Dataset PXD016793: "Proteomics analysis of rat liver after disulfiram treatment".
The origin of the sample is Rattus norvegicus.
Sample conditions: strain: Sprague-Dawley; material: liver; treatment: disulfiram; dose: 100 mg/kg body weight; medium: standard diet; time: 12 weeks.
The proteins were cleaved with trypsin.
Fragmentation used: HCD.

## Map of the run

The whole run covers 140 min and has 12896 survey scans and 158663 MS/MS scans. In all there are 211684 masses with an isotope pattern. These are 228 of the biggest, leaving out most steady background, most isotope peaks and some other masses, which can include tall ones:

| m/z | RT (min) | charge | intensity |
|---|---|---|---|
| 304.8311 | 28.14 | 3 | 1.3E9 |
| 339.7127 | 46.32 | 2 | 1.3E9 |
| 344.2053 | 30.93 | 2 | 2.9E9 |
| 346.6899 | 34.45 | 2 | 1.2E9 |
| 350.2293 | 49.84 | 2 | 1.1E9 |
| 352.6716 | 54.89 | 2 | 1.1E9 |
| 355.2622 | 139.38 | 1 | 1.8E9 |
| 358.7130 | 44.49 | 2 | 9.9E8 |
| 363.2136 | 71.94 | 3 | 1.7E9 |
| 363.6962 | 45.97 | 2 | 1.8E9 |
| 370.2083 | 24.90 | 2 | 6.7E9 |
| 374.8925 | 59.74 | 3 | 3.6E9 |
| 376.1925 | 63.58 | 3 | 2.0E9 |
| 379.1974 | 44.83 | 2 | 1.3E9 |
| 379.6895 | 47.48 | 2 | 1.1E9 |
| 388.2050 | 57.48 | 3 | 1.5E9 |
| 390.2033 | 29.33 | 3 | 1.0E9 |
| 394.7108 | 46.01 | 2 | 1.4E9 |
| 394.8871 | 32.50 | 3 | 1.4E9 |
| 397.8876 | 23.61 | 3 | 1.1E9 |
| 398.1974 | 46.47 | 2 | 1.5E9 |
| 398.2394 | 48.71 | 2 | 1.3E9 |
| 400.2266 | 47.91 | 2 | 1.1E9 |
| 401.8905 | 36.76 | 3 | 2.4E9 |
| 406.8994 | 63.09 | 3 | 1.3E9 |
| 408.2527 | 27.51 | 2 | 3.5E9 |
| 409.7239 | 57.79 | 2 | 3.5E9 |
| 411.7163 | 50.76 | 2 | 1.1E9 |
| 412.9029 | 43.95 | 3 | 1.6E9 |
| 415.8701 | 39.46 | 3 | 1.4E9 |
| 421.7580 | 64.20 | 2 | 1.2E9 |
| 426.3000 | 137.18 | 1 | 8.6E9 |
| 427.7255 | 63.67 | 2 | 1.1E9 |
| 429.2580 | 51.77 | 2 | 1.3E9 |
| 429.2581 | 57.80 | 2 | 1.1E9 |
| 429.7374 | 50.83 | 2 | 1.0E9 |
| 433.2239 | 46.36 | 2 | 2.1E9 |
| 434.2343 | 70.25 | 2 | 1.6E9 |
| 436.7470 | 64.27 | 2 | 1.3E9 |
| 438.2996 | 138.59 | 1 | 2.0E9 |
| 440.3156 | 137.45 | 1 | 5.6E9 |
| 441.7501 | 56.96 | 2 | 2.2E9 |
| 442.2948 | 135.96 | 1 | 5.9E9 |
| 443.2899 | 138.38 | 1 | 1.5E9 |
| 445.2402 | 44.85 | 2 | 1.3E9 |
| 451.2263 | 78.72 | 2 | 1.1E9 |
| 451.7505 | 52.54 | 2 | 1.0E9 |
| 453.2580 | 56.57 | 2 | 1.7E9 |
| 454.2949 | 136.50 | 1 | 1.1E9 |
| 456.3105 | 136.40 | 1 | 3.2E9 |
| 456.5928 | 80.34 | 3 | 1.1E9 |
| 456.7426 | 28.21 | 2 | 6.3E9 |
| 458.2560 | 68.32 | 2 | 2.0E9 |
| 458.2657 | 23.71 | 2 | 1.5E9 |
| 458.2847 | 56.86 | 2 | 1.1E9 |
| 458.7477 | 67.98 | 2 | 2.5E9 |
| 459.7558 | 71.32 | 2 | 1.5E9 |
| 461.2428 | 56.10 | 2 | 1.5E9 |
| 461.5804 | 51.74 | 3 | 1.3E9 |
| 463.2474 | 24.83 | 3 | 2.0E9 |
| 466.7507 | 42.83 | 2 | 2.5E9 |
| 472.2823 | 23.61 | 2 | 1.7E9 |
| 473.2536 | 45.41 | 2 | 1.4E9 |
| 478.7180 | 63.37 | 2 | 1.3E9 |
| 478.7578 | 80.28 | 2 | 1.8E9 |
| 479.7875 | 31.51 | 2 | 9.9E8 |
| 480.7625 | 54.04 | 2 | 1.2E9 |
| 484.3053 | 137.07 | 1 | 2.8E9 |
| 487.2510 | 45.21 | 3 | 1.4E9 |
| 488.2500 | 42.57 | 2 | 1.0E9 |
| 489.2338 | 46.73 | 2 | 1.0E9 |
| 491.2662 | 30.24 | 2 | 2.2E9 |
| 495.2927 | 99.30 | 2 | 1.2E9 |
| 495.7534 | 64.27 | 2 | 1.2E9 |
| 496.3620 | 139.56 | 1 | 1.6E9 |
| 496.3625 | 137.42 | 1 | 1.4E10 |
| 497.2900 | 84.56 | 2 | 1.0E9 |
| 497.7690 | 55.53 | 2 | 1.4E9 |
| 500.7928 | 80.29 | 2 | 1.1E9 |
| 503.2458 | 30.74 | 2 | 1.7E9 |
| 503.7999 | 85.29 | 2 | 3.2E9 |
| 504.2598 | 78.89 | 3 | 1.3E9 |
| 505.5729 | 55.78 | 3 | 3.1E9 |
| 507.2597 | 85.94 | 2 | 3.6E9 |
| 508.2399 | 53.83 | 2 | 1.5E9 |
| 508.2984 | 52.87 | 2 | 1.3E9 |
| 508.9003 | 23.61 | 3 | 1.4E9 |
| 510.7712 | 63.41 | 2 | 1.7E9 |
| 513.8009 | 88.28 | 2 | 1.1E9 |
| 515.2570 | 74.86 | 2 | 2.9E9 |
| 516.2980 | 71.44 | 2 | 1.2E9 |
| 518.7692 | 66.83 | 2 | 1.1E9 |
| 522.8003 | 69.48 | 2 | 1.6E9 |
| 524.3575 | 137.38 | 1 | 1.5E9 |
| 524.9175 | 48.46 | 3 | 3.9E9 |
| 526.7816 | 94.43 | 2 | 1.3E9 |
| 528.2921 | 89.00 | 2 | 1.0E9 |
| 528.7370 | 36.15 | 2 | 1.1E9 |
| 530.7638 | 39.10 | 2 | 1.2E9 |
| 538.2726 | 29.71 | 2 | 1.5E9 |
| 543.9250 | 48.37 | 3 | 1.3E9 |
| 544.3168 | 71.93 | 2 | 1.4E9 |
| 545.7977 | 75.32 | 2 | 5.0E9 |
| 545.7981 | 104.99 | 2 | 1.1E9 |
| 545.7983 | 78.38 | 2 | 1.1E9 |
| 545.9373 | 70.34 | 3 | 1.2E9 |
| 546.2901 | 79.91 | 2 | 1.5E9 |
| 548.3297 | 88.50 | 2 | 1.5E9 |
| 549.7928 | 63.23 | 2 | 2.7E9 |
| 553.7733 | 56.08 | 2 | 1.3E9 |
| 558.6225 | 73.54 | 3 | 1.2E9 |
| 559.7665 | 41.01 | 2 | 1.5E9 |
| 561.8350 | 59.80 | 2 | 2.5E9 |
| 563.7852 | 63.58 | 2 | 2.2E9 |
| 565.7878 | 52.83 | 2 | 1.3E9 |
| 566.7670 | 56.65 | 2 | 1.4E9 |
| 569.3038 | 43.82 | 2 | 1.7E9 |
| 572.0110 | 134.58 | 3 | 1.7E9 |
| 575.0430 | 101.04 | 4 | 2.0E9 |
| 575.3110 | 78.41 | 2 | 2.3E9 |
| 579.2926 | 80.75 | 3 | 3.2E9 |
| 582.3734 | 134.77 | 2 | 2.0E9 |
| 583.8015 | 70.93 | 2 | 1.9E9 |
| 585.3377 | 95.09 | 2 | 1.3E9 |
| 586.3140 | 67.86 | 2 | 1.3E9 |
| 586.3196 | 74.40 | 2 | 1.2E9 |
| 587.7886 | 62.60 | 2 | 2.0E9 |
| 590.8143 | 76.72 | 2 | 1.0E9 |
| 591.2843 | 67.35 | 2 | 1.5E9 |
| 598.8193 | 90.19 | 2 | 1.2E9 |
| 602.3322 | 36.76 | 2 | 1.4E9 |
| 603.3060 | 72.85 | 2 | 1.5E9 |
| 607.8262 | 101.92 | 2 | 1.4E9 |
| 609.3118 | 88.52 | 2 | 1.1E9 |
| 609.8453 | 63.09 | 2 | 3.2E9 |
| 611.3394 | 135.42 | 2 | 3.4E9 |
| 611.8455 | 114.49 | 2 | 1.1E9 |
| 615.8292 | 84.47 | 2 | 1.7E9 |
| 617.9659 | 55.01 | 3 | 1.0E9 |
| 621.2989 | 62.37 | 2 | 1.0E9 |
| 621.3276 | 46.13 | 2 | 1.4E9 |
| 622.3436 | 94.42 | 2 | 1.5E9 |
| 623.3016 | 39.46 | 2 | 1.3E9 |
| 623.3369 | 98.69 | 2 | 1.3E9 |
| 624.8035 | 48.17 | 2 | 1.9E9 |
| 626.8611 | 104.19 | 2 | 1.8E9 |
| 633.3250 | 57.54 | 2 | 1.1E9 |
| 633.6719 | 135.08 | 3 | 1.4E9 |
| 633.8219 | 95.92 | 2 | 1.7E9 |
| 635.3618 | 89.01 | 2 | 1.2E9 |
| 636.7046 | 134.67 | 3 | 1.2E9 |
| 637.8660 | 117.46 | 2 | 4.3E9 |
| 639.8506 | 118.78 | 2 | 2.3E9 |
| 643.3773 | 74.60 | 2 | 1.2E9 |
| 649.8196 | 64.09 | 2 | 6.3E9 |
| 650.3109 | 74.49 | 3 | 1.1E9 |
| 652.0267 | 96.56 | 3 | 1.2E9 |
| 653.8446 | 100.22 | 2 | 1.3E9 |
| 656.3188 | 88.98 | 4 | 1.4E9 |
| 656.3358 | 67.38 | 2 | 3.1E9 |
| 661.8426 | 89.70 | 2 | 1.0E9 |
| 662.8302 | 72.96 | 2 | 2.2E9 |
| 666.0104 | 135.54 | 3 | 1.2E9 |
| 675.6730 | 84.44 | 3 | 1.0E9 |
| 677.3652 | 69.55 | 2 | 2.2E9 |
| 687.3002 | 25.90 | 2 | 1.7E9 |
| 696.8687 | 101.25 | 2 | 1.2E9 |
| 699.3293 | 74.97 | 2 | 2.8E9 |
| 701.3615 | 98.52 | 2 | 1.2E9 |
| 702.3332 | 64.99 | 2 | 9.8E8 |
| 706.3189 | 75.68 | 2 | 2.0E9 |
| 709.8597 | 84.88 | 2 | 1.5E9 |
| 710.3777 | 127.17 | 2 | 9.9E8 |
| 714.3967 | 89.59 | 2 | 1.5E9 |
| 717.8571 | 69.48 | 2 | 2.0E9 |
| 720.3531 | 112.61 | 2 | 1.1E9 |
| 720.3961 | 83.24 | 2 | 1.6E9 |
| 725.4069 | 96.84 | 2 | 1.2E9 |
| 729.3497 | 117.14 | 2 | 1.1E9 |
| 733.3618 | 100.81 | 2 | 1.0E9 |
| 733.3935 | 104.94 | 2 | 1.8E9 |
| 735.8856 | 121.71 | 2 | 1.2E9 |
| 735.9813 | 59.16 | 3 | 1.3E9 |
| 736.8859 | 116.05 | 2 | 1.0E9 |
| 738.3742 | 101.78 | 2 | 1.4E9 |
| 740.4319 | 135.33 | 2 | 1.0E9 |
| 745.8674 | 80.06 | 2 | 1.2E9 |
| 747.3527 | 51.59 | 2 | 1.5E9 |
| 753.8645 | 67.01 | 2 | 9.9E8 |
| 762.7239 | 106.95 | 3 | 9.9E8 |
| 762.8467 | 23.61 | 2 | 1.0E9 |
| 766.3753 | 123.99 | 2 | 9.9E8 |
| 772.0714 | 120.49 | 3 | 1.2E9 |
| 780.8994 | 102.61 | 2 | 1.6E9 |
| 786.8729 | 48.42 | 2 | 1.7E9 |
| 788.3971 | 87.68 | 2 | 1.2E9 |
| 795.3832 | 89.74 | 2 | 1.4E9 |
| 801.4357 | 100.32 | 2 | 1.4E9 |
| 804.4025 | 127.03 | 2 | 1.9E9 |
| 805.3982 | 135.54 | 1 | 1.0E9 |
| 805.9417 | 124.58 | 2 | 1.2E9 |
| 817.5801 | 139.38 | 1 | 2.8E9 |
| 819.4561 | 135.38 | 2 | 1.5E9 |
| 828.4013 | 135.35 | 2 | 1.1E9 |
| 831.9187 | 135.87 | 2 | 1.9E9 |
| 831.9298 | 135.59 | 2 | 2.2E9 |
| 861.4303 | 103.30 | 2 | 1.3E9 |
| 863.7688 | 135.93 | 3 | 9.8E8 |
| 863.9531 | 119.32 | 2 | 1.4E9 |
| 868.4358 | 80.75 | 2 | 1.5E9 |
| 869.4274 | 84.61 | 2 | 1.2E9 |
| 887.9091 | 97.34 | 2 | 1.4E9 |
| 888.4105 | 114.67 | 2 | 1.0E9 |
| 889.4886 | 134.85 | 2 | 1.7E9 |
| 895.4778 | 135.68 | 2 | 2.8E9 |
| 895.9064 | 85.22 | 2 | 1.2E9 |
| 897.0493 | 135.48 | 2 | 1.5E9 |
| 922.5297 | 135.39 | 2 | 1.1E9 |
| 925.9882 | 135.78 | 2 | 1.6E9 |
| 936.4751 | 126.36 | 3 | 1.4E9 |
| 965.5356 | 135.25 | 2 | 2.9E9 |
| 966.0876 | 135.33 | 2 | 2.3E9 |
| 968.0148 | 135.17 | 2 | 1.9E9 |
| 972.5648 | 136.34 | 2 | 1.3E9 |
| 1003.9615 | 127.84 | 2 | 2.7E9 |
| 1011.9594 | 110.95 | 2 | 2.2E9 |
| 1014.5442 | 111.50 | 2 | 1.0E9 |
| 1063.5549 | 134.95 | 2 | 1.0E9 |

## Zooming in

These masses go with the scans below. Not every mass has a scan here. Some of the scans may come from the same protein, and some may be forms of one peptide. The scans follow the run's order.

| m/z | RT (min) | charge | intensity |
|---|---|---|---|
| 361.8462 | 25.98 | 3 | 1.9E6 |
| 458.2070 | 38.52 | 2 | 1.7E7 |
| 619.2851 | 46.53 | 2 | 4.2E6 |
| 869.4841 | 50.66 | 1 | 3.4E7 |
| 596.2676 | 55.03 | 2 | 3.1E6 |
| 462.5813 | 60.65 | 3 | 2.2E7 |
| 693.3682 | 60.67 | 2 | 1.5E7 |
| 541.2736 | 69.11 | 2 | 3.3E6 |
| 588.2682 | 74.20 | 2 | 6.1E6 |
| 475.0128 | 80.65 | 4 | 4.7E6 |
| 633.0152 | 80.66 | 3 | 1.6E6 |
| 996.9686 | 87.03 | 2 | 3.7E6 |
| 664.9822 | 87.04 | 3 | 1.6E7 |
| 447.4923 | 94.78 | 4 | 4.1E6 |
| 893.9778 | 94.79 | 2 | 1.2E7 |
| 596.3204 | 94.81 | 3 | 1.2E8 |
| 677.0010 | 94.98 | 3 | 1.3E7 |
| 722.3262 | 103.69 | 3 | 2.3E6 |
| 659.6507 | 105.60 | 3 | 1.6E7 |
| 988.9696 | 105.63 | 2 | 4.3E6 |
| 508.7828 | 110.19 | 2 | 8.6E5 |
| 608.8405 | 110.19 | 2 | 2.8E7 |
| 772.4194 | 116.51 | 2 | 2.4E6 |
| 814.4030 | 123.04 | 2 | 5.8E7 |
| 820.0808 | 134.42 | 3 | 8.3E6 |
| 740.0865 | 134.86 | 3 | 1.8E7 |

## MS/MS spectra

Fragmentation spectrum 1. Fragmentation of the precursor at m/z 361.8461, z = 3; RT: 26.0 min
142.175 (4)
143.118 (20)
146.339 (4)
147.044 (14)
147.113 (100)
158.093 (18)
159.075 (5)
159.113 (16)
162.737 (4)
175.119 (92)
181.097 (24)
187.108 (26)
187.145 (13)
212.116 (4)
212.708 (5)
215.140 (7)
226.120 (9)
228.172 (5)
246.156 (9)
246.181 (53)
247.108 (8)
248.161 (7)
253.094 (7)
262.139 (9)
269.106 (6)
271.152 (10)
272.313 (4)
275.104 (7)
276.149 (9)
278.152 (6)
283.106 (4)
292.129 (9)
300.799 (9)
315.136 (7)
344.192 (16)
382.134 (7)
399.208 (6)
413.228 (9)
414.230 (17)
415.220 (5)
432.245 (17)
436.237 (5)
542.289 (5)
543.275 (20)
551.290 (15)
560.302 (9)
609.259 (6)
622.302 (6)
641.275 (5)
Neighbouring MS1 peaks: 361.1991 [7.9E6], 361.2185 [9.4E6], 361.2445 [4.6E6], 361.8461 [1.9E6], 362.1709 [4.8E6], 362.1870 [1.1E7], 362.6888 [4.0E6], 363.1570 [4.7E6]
Proposed peptide: unknown

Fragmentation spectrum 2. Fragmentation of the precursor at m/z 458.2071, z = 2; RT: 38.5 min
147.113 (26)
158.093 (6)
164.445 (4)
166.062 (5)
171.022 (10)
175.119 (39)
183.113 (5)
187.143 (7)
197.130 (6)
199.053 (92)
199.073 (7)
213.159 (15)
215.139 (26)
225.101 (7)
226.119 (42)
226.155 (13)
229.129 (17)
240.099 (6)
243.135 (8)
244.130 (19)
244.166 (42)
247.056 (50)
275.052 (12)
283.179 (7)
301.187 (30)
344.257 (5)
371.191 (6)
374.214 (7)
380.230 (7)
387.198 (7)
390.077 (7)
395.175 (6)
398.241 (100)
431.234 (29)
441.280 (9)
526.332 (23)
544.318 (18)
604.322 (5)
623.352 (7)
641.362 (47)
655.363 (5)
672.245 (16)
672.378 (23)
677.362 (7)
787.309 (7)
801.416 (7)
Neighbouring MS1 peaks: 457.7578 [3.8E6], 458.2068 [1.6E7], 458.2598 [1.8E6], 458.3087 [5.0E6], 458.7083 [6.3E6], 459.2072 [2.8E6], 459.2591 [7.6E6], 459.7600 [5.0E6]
Proposed peptide: C(pyrocam)MDKPGPK
Reliability: moderate
Labelled peaks: 147.113 y1, 244.166 y2, 301.187 y3, 398.241 y4, 526.332 y5, 641.362 y6, 275.052 b2, 390.077 b3, 672.245 b6, 226.155 y2-H2O, 283.179 y3-H2O, 380.230 y4-H2O, 623.352 y6-H2O, 247.056 a2, 244.130 int(DK)

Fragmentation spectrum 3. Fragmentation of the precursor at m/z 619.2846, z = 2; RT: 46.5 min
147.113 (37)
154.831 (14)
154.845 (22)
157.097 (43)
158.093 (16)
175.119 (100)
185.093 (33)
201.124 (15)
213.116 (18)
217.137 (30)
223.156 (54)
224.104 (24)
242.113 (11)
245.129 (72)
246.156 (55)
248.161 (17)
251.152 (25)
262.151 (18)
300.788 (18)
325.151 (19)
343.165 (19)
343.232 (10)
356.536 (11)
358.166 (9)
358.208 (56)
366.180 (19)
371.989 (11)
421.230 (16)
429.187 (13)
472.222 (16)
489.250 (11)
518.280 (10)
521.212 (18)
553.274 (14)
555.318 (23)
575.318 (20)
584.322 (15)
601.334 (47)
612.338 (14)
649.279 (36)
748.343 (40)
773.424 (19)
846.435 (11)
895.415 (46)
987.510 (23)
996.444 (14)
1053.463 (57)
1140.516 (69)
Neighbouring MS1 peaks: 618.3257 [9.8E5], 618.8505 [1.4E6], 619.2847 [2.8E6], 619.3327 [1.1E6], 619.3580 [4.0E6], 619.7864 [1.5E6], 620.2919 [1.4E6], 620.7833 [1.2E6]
Proposed peptide: PSGTFVQC(cam)DAR
Reliability: very high
Labelled peaks: 175.119 y1, 246.156 y2, 521.212 y4, 649.279 y5, 748.343 y6, 895.415 y7, 996.444 y8, 1053.463 y9, 1140.516 y10, 185.093 b2, 242.113 b3, 343.165 b4, 158.093 y1-NH3, 224.104 b3-H2O, 325.151 b4-H2O, 472.222 b5-H2O, 157.097 a2

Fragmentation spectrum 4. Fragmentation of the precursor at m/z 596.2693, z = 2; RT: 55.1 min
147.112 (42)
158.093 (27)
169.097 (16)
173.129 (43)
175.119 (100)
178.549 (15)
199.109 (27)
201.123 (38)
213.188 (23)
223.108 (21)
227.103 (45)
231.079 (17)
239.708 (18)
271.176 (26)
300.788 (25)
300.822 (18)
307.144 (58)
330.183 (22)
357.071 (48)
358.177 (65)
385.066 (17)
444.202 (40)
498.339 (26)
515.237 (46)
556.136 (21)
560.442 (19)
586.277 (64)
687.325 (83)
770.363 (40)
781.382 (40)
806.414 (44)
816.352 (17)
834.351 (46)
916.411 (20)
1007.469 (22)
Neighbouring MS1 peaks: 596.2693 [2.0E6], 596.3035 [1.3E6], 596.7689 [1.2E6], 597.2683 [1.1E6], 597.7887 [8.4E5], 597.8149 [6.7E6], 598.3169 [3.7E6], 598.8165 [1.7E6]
Proposed peptide: (pyro)-QFVM(ox)TAAHC(cam)K
Reliability: very high
Labelled peaks: 147.112 y1, 307.144 y2, 444.202 y3, 515.237 y4, 586.277 y5, 687.325 y6, 834.351 y7, 358.177 b3, 770.363 y7-CH4SO, 816.352 y7-H2O, 916.411 y8-NH3, 330.183 a3

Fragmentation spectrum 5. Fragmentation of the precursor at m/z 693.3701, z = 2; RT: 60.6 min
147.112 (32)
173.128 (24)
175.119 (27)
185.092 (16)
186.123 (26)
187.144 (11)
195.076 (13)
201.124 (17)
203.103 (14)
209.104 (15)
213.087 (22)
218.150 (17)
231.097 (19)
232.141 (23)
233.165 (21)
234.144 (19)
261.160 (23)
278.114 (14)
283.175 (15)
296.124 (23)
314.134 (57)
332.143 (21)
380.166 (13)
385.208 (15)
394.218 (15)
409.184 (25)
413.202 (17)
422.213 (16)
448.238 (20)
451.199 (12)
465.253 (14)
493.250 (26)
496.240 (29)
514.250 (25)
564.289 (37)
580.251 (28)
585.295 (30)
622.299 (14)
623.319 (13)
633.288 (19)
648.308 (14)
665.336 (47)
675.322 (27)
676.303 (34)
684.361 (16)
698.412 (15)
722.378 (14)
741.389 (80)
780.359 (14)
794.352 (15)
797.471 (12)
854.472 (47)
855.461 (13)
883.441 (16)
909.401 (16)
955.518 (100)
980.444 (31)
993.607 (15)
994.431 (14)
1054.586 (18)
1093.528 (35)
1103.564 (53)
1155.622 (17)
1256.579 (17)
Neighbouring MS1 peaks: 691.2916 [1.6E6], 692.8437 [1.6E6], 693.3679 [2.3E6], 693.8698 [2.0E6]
Proposed peptide: ETTVTLGVHDVSK
Reliability: very high
Labelled peaks: 147.112 y1, 234.144 y2, 448.238 y4, 585.295 y5, 684.361 y6, 741.389 y7, 854.472 y8, 955.518 y9, 1054.586 y10, 1155.622 y11, 231.097 b2, 332.143 b3, 213.087 b2-H2O, 314.134 b3-H2O, 413.202 b4-H2O, 514.250 b5-H2O, 203.103 a2, 409.184 int(GVHD)

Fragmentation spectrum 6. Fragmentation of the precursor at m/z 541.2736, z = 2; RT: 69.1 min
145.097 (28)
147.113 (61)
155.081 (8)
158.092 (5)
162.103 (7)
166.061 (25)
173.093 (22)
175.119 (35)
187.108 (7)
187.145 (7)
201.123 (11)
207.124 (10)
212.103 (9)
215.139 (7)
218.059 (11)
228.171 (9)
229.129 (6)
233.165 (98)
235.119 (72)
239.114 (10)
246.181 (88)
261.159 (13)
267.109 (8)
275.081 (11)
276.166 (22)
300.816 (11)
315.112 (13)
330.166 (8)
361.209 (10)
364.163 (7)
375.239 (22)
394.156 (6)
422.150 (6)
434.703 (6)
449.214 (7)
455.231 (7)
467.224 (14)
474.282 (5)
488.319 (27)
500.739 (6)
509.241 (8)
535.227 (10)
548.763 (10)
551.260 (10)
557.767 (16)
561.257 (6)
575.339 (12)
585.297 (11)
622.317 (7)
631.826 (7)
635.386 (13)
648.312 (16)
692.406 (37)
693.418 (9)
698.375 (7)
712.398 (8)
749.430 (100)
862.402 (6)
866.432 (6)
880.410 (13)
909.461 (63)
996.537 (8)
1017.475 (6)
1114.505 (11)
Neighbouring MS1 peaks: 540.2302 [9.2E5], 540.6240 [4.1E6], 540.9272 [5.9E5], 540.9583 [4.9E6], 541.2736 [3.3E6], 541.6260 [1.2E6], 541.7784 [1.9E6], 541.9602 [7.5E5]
Proposed peptide: ATC(cam)GGFLVTR
Reliability: high
Labelled peaks: 175.119 y1, 276.166 y2, 375.239 y3, 488.319 y4, 635.386 y5, 692.406 y6, 749.430 y7, 909.461 y8, 455.231 y8++, 173.093 b2, 158.092 y1-NH3, 155.081 b2-H2O, 315.112 b3-H2O, 145.097 a2, 275.081 int(C(cam)GG), 422.150 int(C(cam)GGF)

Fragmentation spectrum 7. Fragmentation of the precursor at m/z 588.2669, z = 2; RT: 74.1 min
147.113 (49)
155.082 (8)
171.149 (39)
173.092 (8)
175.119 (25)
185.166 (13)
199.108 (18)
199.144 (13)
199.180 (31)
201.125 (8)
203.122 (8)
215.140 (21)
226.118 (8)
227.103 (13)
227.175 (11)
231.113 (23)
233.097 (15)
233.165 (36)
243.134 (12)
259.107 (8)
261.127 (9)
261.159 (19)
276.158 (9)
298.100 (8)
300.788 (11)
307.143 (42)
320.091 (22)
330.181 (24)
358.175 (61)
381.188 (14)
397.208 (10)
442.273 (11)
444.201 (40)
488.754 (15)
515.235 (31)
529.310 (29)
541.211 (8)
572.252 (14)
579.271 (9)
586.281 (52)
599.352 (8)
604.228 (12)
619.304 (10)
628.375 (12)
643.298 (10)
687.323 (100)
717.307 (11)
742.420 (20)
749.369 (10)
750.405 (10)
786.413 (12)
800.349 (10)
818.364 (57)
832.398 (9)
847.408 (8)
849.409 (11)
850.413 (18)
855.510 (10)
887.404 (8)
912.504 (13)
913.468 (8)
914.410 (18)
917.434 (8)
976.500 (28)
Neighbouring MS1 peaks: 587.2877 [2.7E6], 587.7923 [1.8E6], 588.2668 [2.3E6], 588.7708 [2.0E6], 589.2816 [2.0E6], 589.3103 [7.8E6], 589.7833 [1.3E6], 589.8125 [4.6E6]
Compared with scan 4, the neutral mass is about 16.00 Da lighter. Recurring here: scan 4's b3, y1, y2, y3, y4, y5 and y6. Moved by the same mass: that scan's y7 to 818.364.
Proposed peptide: (pyro)-QFVMTAAHC(cam)K
Reliability: high
Labelled peaks: 147.113 y1, 307.143 y2, 444.201 y3, 515.235 y4, 586.281 y5, 687.323 y6, 818.364 y7, 917.434 y8, 259.107 b2, 358.175 b3, 800.349 y7-H2O, 572.252 b5-H2O, 231.113 a2, 330.181 a3, 579.271 parent-H2O++, 155.082 int(TA-H2O), 173.092 int(TA), 233.097 int(MT), 381.188 int(TAAH)

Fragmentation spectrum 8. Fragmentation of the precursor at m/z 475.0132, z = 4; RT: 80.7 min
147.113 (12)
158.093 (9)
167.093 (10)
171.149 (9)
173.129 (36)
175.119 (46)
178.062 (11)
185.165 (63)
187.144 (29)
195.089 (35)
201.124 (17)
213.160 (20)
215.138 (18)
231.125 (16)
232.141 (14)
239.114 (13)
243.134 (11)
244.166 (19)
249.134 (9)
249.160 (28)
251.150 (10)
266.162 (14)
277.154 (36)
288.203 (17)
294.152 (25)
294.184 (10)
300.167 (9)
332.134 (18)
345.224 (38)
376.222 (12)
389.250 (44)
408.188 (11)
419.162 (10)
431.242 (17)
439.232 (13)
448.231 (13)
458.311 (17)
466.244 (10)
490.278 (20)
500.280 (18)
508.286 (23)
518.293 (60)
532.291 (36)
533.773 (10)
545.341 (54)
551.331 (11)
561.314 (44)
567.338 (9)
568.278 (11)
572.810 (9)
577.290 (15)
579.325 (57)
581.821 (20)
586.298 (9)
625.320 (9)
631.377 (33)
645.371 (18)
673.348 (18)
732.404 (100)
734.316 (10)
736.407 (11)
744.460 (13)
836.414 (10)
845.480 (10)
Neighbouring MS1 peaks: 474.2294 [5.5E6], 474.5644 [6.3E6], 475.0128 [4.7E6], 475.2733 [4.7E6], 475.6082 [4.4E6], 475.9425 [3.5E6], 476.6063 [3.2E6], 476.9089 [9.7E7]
Proposed peptide: KHLEINPD(-h2o)HSIIETLR
Reliability: moderate
Alternatives: KHLEINPDHS(-h2o)IIETLR (very low)
These differ only in where the modification sits.
Labelled peaks under the best match: 175.119 y1, 288.203 y2, 389.250 y3, 518.293 y4, 631.377 y5, 744.460 y6, 581.821 y10++, 266.162 b2, 508.286 b4, 533.773 b9++, 577.290 b10++, 158.093 y1-NH3, 500.280 y4-H2O, 572.810 y10-H2O++, 249.134 b2-NH3, 490.278 b4-H2O, 568.278 b10-H2O++, 625.320 b11-NH3++, 332.134 int(PD(-h2o)H)

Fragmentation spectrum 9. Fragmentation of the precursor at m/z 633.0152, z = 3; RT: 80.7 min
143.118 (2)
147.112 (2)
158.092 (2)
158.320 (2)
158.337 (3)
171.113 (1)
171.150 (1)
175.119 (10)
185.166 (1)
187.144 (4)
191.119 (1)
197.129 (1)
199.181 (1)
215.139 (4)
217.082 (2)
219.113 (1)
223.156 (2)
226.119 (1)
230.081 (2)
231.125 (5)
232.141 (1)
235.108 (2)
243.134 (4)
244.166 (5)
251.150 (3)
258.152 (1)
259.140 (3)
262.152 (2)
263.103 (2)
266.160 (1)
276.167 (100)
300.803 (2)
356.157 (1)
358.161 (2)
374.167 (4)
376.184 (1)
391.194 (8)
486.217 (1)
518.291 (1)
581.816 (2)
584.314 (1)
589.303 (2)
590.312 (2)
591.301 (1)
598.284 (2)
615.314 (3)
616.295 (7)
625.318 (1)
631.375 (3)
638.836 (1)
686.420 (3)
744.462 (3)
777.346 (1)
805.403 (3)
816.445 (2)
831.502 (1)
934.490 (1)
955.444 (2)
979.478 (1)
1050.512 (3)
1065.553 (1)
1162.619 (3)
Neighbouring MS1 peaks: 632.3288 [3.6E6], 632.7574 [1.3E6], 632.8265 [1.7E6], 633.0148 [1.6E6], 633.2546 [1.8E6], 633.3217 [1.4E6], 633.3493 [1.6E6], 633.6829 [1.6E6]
Proposed peptide: KHLEINPD(-h2o)HSIIETLR
Reliability: very low
Labelled peaks: 175.119 y1, 518.291 y4, 631.375 y5, 744.462 y6, 831.502 y7, 1065.553 y9, 1162.619 y10, 581.816 y10++, 638.836 y11++, 816.445 y14++, 590.312 y15+++, 266.160 b2, 158.092 y1-NH3, 625.318 b11-NH3++

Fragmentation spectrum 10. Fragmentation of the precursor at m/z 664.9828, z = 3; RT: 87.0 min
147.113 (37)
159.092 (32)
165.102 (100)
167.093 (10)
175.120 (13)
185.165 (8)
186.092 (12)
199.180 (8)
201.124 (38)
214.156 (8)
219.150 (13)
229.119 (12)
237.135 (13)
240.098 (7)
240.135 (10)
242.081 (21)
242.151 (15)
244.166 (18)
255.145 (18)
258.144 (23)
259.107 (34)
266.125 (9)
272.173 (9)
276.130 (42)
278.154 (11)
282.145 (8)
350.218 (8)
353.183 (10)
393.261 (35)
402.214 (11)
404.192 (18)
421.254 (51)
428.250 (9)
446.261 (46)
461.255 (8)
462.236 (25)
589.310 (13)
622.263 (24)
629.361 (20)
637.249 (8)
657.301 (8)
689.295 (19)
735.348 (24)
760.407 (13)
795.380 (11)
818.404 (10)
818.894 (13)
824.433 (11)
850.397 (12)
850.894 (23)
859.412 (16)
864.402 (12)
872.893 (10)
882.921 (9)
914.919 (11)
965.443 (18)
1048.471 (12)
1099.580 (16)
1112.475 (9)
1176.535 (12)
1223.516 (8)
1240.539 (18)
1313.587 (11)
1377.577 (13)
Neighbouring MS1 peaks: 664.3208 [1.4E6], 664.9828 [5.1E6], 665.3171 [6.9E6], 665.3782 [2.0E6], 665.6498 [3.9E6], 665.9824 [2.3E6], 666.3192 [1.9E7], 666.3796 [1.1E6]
Proposed peptide: FQQLVHQM(ox)TELC(cam)WEK
Reliability: very high
Labelled peaks: 147.113 y1, 462.236 y3, 622.263 y4, 735.348 y5, 864.402 y6, 965.443 y7, 1112.475 y8, 1240.539 y9, 1377.577 y10, 689.295 y10++, 795.380 y12++, 276.130 b2, 404.192 b3, 859.412 b13++, 258.144 y2-H2O, 1048.471 y8-CH4SO, 1176.535 y9-CH4SO, 1223.516 y9-NH3, 1313.587 y10-CH4SO, 657.301 y10-CH4SO++, 259.107 b2-NH3, 850.397 b13-H2O++, 850.894 b13-NH3++, 914.919 b14-H2O++, 350.218 int(LVH), 159.092 immonium W

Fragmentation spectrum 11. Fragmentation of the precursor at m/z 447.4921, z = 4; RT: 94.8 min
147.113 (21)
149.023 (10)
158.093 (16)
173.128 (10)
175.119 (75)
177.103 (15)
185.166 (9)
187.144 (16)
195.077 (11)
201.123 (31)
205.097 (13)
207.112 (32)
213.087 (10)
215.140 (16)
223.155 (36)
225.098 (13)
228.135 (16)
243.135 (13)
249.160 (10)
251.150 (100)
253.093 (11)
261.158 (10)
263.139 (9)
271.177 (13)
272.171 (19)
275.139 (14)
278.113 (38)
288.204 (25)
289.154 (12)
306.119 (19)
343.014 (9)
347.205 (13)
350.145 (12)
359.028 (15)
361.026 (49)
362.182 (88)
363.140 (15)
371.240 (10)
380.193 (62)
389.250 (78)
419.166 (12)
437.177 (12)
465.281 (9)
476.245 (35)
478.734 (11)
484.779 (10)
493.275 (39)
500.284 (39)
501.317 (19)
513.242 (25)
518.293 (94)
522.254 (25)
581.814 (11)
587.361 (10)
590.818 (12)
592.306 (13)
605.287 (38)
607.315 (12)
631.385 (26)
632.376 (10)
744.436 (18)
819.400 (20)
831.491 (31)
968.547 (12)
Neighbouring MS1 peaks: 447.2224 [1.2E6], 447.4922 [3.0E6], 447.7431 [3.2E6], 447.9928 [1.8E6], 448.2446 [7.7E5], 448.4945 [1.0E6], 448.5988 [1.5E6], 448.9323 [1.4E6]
Proposed peptide: HLEINPDHSIIETLR
Reliability: very high
Labelled peaks: 175.119 y1, 288.204 y2, 389.250 y3, 518.293 y4, 831.491 y7, 968.547 y8, 484.779 y8++, 590.818 y10++, 251.150 b2, 380.193 b3, 493.275 b4, 607.315 b5, 819.400 b7, 478.734 b8++, 522.254 b9++, 158.093 y1-NH3, 271.177 y2-NH3, 371.240 y3-H2O, 500.284 y4-H2O, 581.814 y10-H2O++, 362.182 b3-H2O, 513.242 b9-H2O++, 223.155 a2, 465.281 a4, 173.128 int(SI-CO), 187.144 int(TL-CO), 201.123 int(SI), 213.087 int(PD), 215.140 int(TL), 225.098 int(HS), 228.135 int(IN), 243.135 int(LE), 253.093 int(DH), 350.145 int(PDH), 437.177 int(PDHS)

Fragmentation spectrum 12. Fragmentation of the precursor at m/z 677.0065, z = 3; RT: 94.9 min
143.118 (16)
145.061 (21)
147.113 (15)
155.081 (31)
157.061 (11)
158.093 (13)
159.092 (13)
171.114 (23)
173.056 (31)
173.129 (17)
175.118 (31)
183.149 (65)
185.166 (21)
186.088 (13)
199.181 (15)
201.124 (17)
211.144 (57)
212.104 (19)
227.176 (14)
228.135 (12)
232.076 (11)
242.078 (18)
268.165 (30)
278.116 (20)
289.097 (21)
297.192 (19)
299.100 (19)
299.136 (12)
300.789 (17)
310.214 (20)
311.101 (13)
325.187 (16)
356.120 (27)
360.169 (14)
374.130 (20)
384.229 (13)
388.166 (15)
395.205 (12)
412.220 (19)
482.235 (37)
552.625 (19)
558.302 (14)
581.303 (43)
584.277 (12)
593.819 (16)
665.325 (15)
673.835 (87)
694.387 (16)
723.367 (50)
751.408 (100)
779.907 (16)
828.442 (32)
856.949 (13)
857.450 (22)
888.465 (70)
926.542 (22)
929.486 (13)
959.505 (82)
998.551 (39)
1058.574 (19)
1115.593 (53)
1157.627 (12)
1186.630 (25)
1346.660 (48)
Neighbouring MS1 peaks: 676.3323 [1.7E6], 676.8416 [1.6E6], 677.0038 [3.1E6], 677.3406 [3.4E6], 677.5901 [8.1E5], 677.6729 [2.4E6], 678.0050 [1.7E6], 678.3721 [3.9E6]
Proposed peptide: GDSGGPLVC(cam)AGVAHGIVSYGR
Reliability: high
Labelled peaks: 175.118 y1, 395.205 y3, 482.235 y4, 581.303 y5, 694.387 y6, 751.408 y7, 888.465 y8, 959.505 y9, 1058.574 y10, 1115.593 y11, 558.302 y11++, 1186.630 y12, 593.819 y12++, 1346.660 y13, 673.835 y13++, 723.367 y14++, 779.907 y15++, 828.442 y16++, 856.949 y17++, 173.056 b2, 374.130 b5, 158.093 y1-NH3, 242.078 b3-H2O, 299.100 b4-H2O, 356.120 b5-H2O, 665.325 b8-H2O, 145.061 a2, 143.118 int(VA-CO), 155.081 int(GP), 171.114 int(VA), 183.149 int(PL-CO), 211.144 int(PL), 212.104 int(GGP), 228.135 int(AGV), 232.076 int(C(cam)A), 268.165 int(GPL), 289.097 int(C(cam)AG), 299.136 int(SGGP), 310.214 int(PLV), 325.187 int(GGPL), 388.166 int(VC(cam)AG), 857.450 y17++ isotope

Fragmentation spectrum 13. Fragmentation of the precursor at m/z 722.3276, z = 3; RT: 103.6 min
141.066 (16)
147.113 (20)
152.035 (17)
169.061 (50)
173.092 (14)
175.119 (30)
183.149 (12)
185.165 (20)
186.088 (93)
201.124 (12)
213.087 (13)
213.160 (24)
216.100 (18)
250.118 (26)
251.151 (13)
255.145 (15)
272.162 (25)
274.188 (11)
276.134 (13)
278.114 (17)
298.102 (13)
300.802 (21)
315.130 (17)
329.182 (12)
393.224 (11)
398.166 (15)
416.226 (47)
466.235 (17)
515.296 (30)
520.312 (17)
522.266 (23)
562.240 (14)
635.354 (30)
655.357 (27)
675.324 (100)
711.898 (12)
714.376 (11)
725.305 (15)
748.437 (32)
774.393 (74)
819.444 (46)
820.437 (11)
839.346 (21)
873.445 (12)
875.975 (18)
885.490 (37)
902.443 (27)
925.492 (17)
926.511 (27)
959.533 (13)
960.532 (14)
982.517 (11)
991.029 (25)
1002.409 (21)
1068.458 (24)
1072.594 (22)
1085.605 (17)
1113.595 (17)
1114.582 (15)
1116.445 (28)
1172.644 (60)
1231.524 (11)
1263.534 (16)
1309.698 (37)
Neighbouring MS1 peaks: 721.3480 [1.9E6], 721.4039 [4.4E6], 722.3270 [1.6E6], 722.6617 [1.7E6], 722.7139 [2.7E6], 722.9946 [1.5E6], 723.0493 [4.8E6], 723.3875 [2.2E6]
Proposed peptide: NYFHYNYNFQVC(cam)VGSPR
Reliability: very high
Labelled peaks: 175.119 y1, 416.226 y4, 515.296 y5, 675.324 y6, 774.393 y7, 902.443 y8, 278.114 b2, 562.240 b4, 725.305 b5, 839.346 b6, 1002.409 b7, 1116.445 b8, 1263.534 b9, 255.145 y2-NH3, 250.118 a2

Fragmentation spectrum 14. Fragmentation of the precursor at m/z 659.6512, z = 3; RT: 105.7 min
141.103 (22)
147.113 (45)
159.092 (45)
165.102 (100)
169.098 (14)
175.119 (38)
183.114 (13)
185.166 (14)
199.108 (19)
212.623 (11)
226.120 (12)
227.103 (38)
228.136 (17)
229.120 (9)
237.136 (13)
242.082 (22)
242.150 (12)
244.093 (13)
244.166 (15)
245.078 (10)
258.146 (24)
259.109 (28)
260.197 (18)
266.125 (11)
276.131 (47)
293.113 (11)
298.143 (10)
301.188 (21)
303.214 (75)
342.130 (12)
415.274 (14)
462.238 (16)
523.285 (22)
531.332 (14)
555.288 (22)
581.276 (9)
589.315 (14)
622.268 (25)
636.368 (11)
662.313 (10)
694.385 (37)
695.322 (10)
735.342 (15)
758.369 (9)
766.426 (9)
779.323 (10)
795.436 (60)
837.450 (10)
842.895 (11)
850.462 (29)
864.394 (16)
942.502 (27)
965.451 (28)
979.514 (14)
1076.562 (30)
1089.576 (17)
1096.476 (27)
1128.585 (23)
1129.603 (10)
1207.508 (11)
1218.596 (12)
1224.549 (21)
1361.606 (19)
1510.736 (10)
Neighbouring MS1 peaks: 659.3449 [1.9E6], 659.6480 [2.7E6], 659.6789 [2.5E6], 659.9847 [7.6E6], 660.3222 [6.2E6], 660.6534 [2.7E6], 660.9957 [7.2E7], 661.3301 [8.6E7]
Relative to scan 10, this peptide measures about 15.99 Da lighter. Shared peaks include scan 10's b2, y1, y3, y4, y5, y6 and y7. Shifted by that mass: that scan's y8 to 1096.476, y9 to 1224.549, y10 to 1361.606.
Proposed peptide: FQQLVHQMTELC(cam)WEK
Reliability: very high
Labelled peaks: 147.113 y1, 462.238 y3, 622.268 y4, 735.342 y5, 864.394 y6, 965.451 y7, 1096.476 y8, 1224.549 y9, 1361.606 y10, 276.131 b2, 758.369 b12++, 258.146 y2-H2O, 1207.508 y9-NH3, 259.109 b2-NH3, 842.895 b13-NH3++, 159.092 immonium W

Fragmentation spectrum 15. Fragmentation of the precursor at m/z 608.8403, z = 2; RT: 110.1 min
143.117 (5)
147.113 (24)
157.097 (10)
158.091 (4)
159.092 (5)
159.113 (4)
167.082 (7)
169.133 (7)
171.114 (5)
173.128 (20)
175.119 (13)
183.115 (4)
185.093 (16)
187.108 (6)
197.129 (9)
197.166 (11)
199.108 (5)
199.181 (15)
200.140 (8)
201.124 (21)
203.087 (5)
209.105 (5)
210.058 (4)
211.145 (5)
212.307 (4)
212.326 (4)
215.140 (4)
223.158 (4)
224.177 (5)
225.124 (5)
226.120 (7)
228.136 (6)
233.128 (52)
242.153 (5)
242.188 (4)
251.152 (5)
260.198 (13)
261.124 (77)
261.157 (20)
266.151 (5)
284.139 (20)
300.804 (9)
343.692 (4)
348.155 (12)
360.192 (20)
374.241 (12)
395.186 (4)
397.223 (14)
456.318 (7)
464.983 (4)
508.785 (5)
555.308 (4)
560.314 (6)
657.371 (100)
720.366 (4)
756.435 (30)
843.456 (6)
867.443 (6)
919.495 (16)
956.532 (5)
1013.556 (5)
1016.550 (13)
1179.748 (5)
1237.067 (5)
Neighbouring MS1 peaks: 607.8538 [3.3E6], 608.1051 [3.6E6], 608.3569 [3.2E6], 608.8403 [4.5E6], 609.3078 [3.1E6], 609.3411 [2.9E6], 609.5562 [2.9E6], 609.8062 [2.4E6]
Proposed peptide: ISPYVPWINK
Reliability: very high
Labelled peaks: 147.113 y1, 261.157 y2, 374.241 y3, 756.435 y6, 919.495 y7, 1016.550 y8, 508.785 y8++, 201.124 b2, 560.314 b5, 657.371 b6, 843.456 b7, 956.532 b8, 183.115 b2-H2O, 173.128 a2, 348.155 int(SPY), 360.192 int(PYV), 397.223 int(PWI), 159.092 immonium W

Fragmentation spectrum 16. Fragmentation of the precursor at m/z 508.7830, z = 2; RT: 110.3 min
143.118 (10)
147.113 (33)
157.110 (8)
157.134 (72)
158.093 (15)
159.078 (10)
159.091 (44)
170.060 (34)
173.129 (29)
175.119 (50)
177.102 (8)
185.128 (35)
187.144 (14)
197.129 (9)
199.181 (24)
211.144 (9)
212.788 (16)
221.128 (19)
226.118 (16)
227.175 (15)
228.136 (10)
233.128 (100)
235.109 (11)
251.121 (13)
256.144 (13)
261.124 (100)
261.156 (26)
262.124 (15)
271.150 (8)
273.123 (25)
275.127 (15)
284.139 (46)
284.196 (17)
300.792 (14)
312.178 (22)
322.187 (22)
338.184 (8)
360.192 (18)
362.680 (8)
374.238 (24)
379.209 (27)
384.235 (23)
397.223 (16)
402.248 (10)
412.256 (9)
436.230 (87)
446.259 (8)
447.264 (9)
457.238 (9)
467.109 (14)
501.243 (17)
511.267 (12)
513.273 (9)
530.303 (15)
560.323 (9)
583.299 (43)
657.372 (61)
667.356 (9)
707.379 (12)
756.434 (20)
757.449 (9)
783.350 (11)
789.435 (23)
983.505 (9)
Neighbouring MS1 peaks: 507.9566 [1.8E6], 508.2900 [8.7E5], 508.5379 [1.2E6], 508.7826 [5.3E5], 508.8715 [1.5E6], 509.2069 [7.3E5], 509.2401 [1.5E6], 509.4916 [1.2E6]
Compared with scan 15, the neutral mass is about 200.11 Da lighter. The two peak together, so the shorter may have broken off the longer in the ion source. The peaks in common include scan 15's y1, y2, y3 and y6. Shifted by that mass: scan 15's b5 to 360.192 (b3 here).
Proposed peptide: PYVPWINK
Reliability: very high
Labelled peaks: 147.113 y1, 261.156 y2, 374.238 y3, 560.323 y4, 657.372 y5, 756.434 y6, 261.124 b2, 360.192 b3, 233.128 a2, 397.223 int(PWI), 511.267 int(PWIN), 159.091 immonium W

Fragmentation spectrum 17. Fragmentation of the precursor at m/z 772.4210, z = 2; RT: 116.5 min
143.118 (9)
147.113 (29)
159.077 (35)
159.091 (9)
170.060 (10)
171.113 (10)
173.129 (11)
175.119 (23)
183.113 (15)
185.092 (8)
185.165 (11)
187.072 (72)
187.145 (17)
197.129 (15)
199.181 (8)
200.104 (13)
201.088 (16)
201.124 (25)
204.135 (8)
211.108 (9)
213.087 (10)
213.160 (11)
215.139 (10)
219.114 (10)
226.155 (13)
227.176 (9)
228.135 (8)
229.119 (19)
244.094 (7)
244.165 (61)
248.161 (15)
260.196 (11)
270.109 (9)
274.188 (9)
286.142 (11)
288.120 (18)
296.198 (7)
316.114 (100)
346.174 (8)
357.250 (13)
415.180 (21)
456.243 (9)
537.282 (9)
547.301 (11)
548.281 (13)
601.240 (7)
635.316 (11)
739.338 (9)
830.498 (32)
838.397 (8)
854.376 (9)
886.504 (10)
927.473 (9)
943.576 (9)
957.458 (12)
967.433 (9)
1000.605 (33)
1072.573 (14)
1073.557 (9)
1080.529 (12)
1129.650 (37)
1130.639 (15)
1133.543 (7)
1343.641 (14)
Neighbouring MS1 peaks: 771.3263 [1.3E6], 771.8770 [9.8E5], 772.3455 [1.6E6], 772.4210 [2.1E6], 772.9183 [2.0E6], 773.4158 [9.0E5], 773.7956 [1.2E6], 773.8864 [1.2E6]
Proposed peptide: DAEVEGLSATTLLPK
Reliability: high
Labelled peaks: 147.113 y1, 244.165 y2, 357.250 y3, 830.498 y8, 943.576 y9, 1000.605 y10, 1129.650 y11, 187.072 b2, 316.114 b3, 415.180 b4, 601.240 b6, 226.155 y2-H2O, 159.077 a2, 288.120 a3, 143.118 int(GL-CO), 171.113 int(GL), 173.129 int(LS-CO), 183.113 int(LS-H2O), 187.145 int(TL-CO), 197.129 int(TL-H2O), 199.181 int(LL-CO), 201.088 int(AE), 201.124 int(LS), 211.108 int(EV-H2O), 215.139 int(TL), 227.176 int(LL), 229.119 int(EV), 286.142 int(VEG)

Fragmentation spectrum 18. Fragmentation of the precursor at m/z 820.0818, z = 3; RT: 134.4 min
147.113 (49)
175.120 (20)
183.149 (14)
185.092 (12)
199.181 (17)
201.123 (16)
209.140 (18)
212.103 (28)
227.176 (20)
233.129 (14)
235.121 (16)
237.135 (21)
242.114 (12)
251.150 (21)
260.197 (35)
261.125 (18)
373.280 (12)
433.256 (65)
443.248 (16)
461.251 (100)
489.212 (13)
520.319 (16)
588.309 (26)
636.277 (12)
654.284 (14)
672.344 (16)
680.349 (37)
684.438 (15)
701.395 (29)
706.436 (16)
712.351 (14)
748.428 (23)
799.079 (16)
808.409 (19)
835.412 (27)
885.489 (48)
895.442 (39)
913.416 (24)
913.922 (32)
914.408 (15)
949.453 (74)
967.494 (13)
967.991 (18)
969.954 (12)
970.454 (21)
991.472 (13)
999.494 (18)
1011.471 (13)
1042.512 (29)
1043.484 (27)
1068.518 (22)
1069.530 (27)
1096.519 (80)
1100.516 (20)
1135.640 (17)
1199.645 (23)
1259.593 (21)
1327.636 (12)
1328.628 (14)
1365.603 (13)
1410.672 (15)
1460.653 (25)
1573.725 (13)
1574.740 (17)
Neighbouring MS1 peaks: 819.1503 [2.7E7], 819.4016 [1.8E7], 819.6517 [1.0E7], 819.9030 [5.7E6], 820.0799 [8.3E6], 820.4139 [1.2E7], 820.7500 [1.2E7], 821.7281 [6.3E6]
Proposed peptide: (pyro)-QIVHPNYNFYSNLHDIM(ox)LLK
Reliability: very high
Labelled peaks: 147.113 y1, 260.197 y2, 373.280 y3, 520.319 y4, 748.428 y6, 885.489 y7, 443.248 y7++, 1199.645 y10, 999.494 y16++, 712.351 y17+++, 461.251 b4, 672.344 b6, 835.412 b7, 949.453 b8, 1096.519 b9, 1259.593 b10, 1460.653 b12, 1573.725 b13, 913.416 b15++, 969.954 b16++, 1043.484 b17++, 1135.640 y10-CH4SO, 967.494 y16-CH4SO++, 433.256 a4, 199.181 int(LL-CO), 209.140 int(VH-CO), 212.103 int(PN), 227.176 int(LL), 235.121 int(HP), 237.135 int(VH), 251.150 int(LH), 261.125 int(IM(ox)), 489.212 int(PNYN), 636.277 int(PNYNF), 913.922 b15++ isotope, 967.991 y16-CH4SO++ isotope, 970.454 b16++ isotope, 1574.740 b13 isotope

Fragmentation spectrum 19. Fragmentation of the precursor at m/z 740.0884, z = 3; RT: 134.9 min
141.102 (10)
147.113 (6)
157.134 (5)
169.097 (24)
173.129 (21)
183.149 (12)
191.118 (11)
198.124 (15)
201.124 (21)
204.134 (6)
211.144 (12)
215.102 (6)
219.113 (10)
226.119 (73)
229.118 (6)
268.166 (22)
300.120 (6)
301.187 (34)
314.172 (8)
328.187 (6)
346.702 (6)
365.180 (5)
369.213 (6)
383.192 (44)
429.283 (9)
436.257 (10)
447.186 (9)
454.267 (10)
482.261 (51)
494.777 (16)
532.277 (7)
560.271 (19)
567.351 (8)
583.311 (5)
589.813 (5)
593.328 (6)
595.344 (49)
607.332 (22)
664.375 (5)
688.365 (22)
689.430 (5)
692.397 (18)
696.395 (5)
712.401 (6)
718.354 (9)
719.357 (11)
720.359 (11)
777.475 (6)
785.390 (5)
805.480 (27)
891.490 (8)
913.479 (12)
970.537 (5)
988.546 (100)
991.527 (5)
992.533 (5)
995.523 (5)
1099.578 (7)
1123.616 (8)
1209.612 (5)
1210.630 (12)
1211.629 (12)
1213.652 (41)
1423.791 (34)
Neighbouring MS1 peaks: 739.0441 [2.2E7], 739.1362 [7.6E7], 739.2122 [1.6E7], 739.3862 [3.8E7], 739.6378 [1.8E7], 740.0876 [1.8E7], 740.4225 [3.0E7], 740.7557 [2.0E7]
Proposed peptide: VTPAVDVIPLPQPSDFLKPGK
Reliability: very high
Labelled peaks: 147.113 y1, 204.134 y2, 301.187 y3, 429.283 y4, 689.430 y6, 891.490 y8, 988.546 y9, 494.777 y9++, 1213.652 y11, 607.332 y11++, 1423.791 y13, 712.401 y13++, 201.124 b2, 369.213 b4, 583.311 b6, 970.537 y9-H2O, 1099.578 y10-NH3, 173.129 a2, 268.166 int(PAV), 300.120 int(PSD), 314.172 int(VDV), 328.187 int(DVI), 383.192 int(PAVD), 436.257 int(PLPQ), 447.186 int(PSDF), 482.261 int(PAVDV), 560.271 int(PSDFL), 595.344 int(PAVDVI), 688.365 int(PSDFLK)

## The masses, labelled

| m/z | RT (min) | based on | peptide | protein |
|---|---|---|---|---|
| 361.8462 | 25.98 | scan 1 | no label | - |
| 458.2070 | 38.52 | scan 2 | C(pyrocam)MDKPGPK (uncertain) | Timm8a, if the peptide is right |
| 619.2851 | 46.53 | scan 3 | PSGTFVQC(cam)DAR | Psma5 |
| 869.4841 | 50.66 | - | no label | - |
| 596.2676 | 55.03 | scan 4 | (pyro)-QFVM(ox)TAAHC(cam)K | Mcpt1 |
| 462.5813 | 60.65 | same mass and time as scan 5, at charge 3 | ETTVTLGVHDVSK | Mcpt1 |
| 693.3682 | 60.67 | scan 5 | ETTVTLGVHDVSK | Mcpt1 |
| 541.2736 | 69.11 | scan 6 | ATC(cam)GGFLVTR | Mcpt1 |
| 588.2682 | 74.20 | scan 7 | (pyro)-QFVMTAAHC(cam)K | Mcpt1 |
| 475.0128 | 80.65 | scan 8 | KHLEINPD(-h2o)HSIIETLR (site uncertain) | Hsp90aa1 |
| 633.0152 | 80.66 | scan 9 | KHLEINPD(-h2o)HSIIETLR (only a guess) | Hsp90aa1, if the peptide is right |
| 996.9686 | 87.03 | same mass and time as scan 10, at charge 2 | FQQLVHQM(ox)TELC(cam)WEK | Timm8a |
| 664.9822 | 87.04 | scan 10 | FQQLVHQM(ox)TELC(cam)WEK | Timm8a |
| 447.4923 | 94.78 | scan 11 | HLEINPDHSIIETLR | Hsp90aa1 |
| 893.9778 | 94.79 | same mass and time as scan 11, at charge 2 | HLEINPDHSIIETLR | Hsp90aa1 |
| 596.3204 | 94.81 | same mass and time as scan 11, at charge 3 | HLEINPDHSIIETLR | Hsp90aa1 |
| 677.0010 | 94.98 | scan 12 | GDSGGPLVC(cam)AGVAHGIVSYGR | Mcpt1 |
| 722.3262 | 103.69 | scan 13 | NYFHYNYNFQVC(cam)VGSPR | Mcpt1 |
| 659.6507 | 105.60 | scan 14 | FQQLVHQMTELC(cam)WEK | Timm8a |
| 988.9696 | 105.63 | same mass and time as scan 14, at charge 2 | FQQLVHQMTELC(cam)WEK | Timm8a |
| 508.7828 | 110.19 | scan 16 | PYVPWINK | Mcpt1 |
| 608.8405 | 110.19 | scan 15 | ISPYVPWINK | Mcpt1 |
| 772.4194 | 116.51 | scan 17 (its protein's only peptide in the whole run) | DAEVEGLSATTLLPK | Rabac1 (rests on one peptide) |
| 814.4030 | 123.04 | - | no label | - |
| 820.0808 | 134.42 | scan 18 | (pyro)-QIVHPNYNFYSNLHDIM(ox)LLK | Mcpt1 |
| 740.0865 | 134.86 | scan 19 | VTPAVDVIPLPQPSDFLKPGK | Mcpt1 |

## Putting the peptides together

- Scans 4, 5, 6, 7, 12, 13, 15, 16, 18 and 19: 9 peptides of Mast cell protease 1 (Mcpt1, P09650). These scans cover residues 48-67, 70-82, 95-114, 121-141, 176-192, 200-220 and 232-241 of its 260 residues.
- Scans 8 and 11: 2 peptides of Heat shock protein HSP 90-alpha (Hsp90aa1, P82995). These scans cover residues 633-648 of its 733 residues. Scan 9 may belong here too.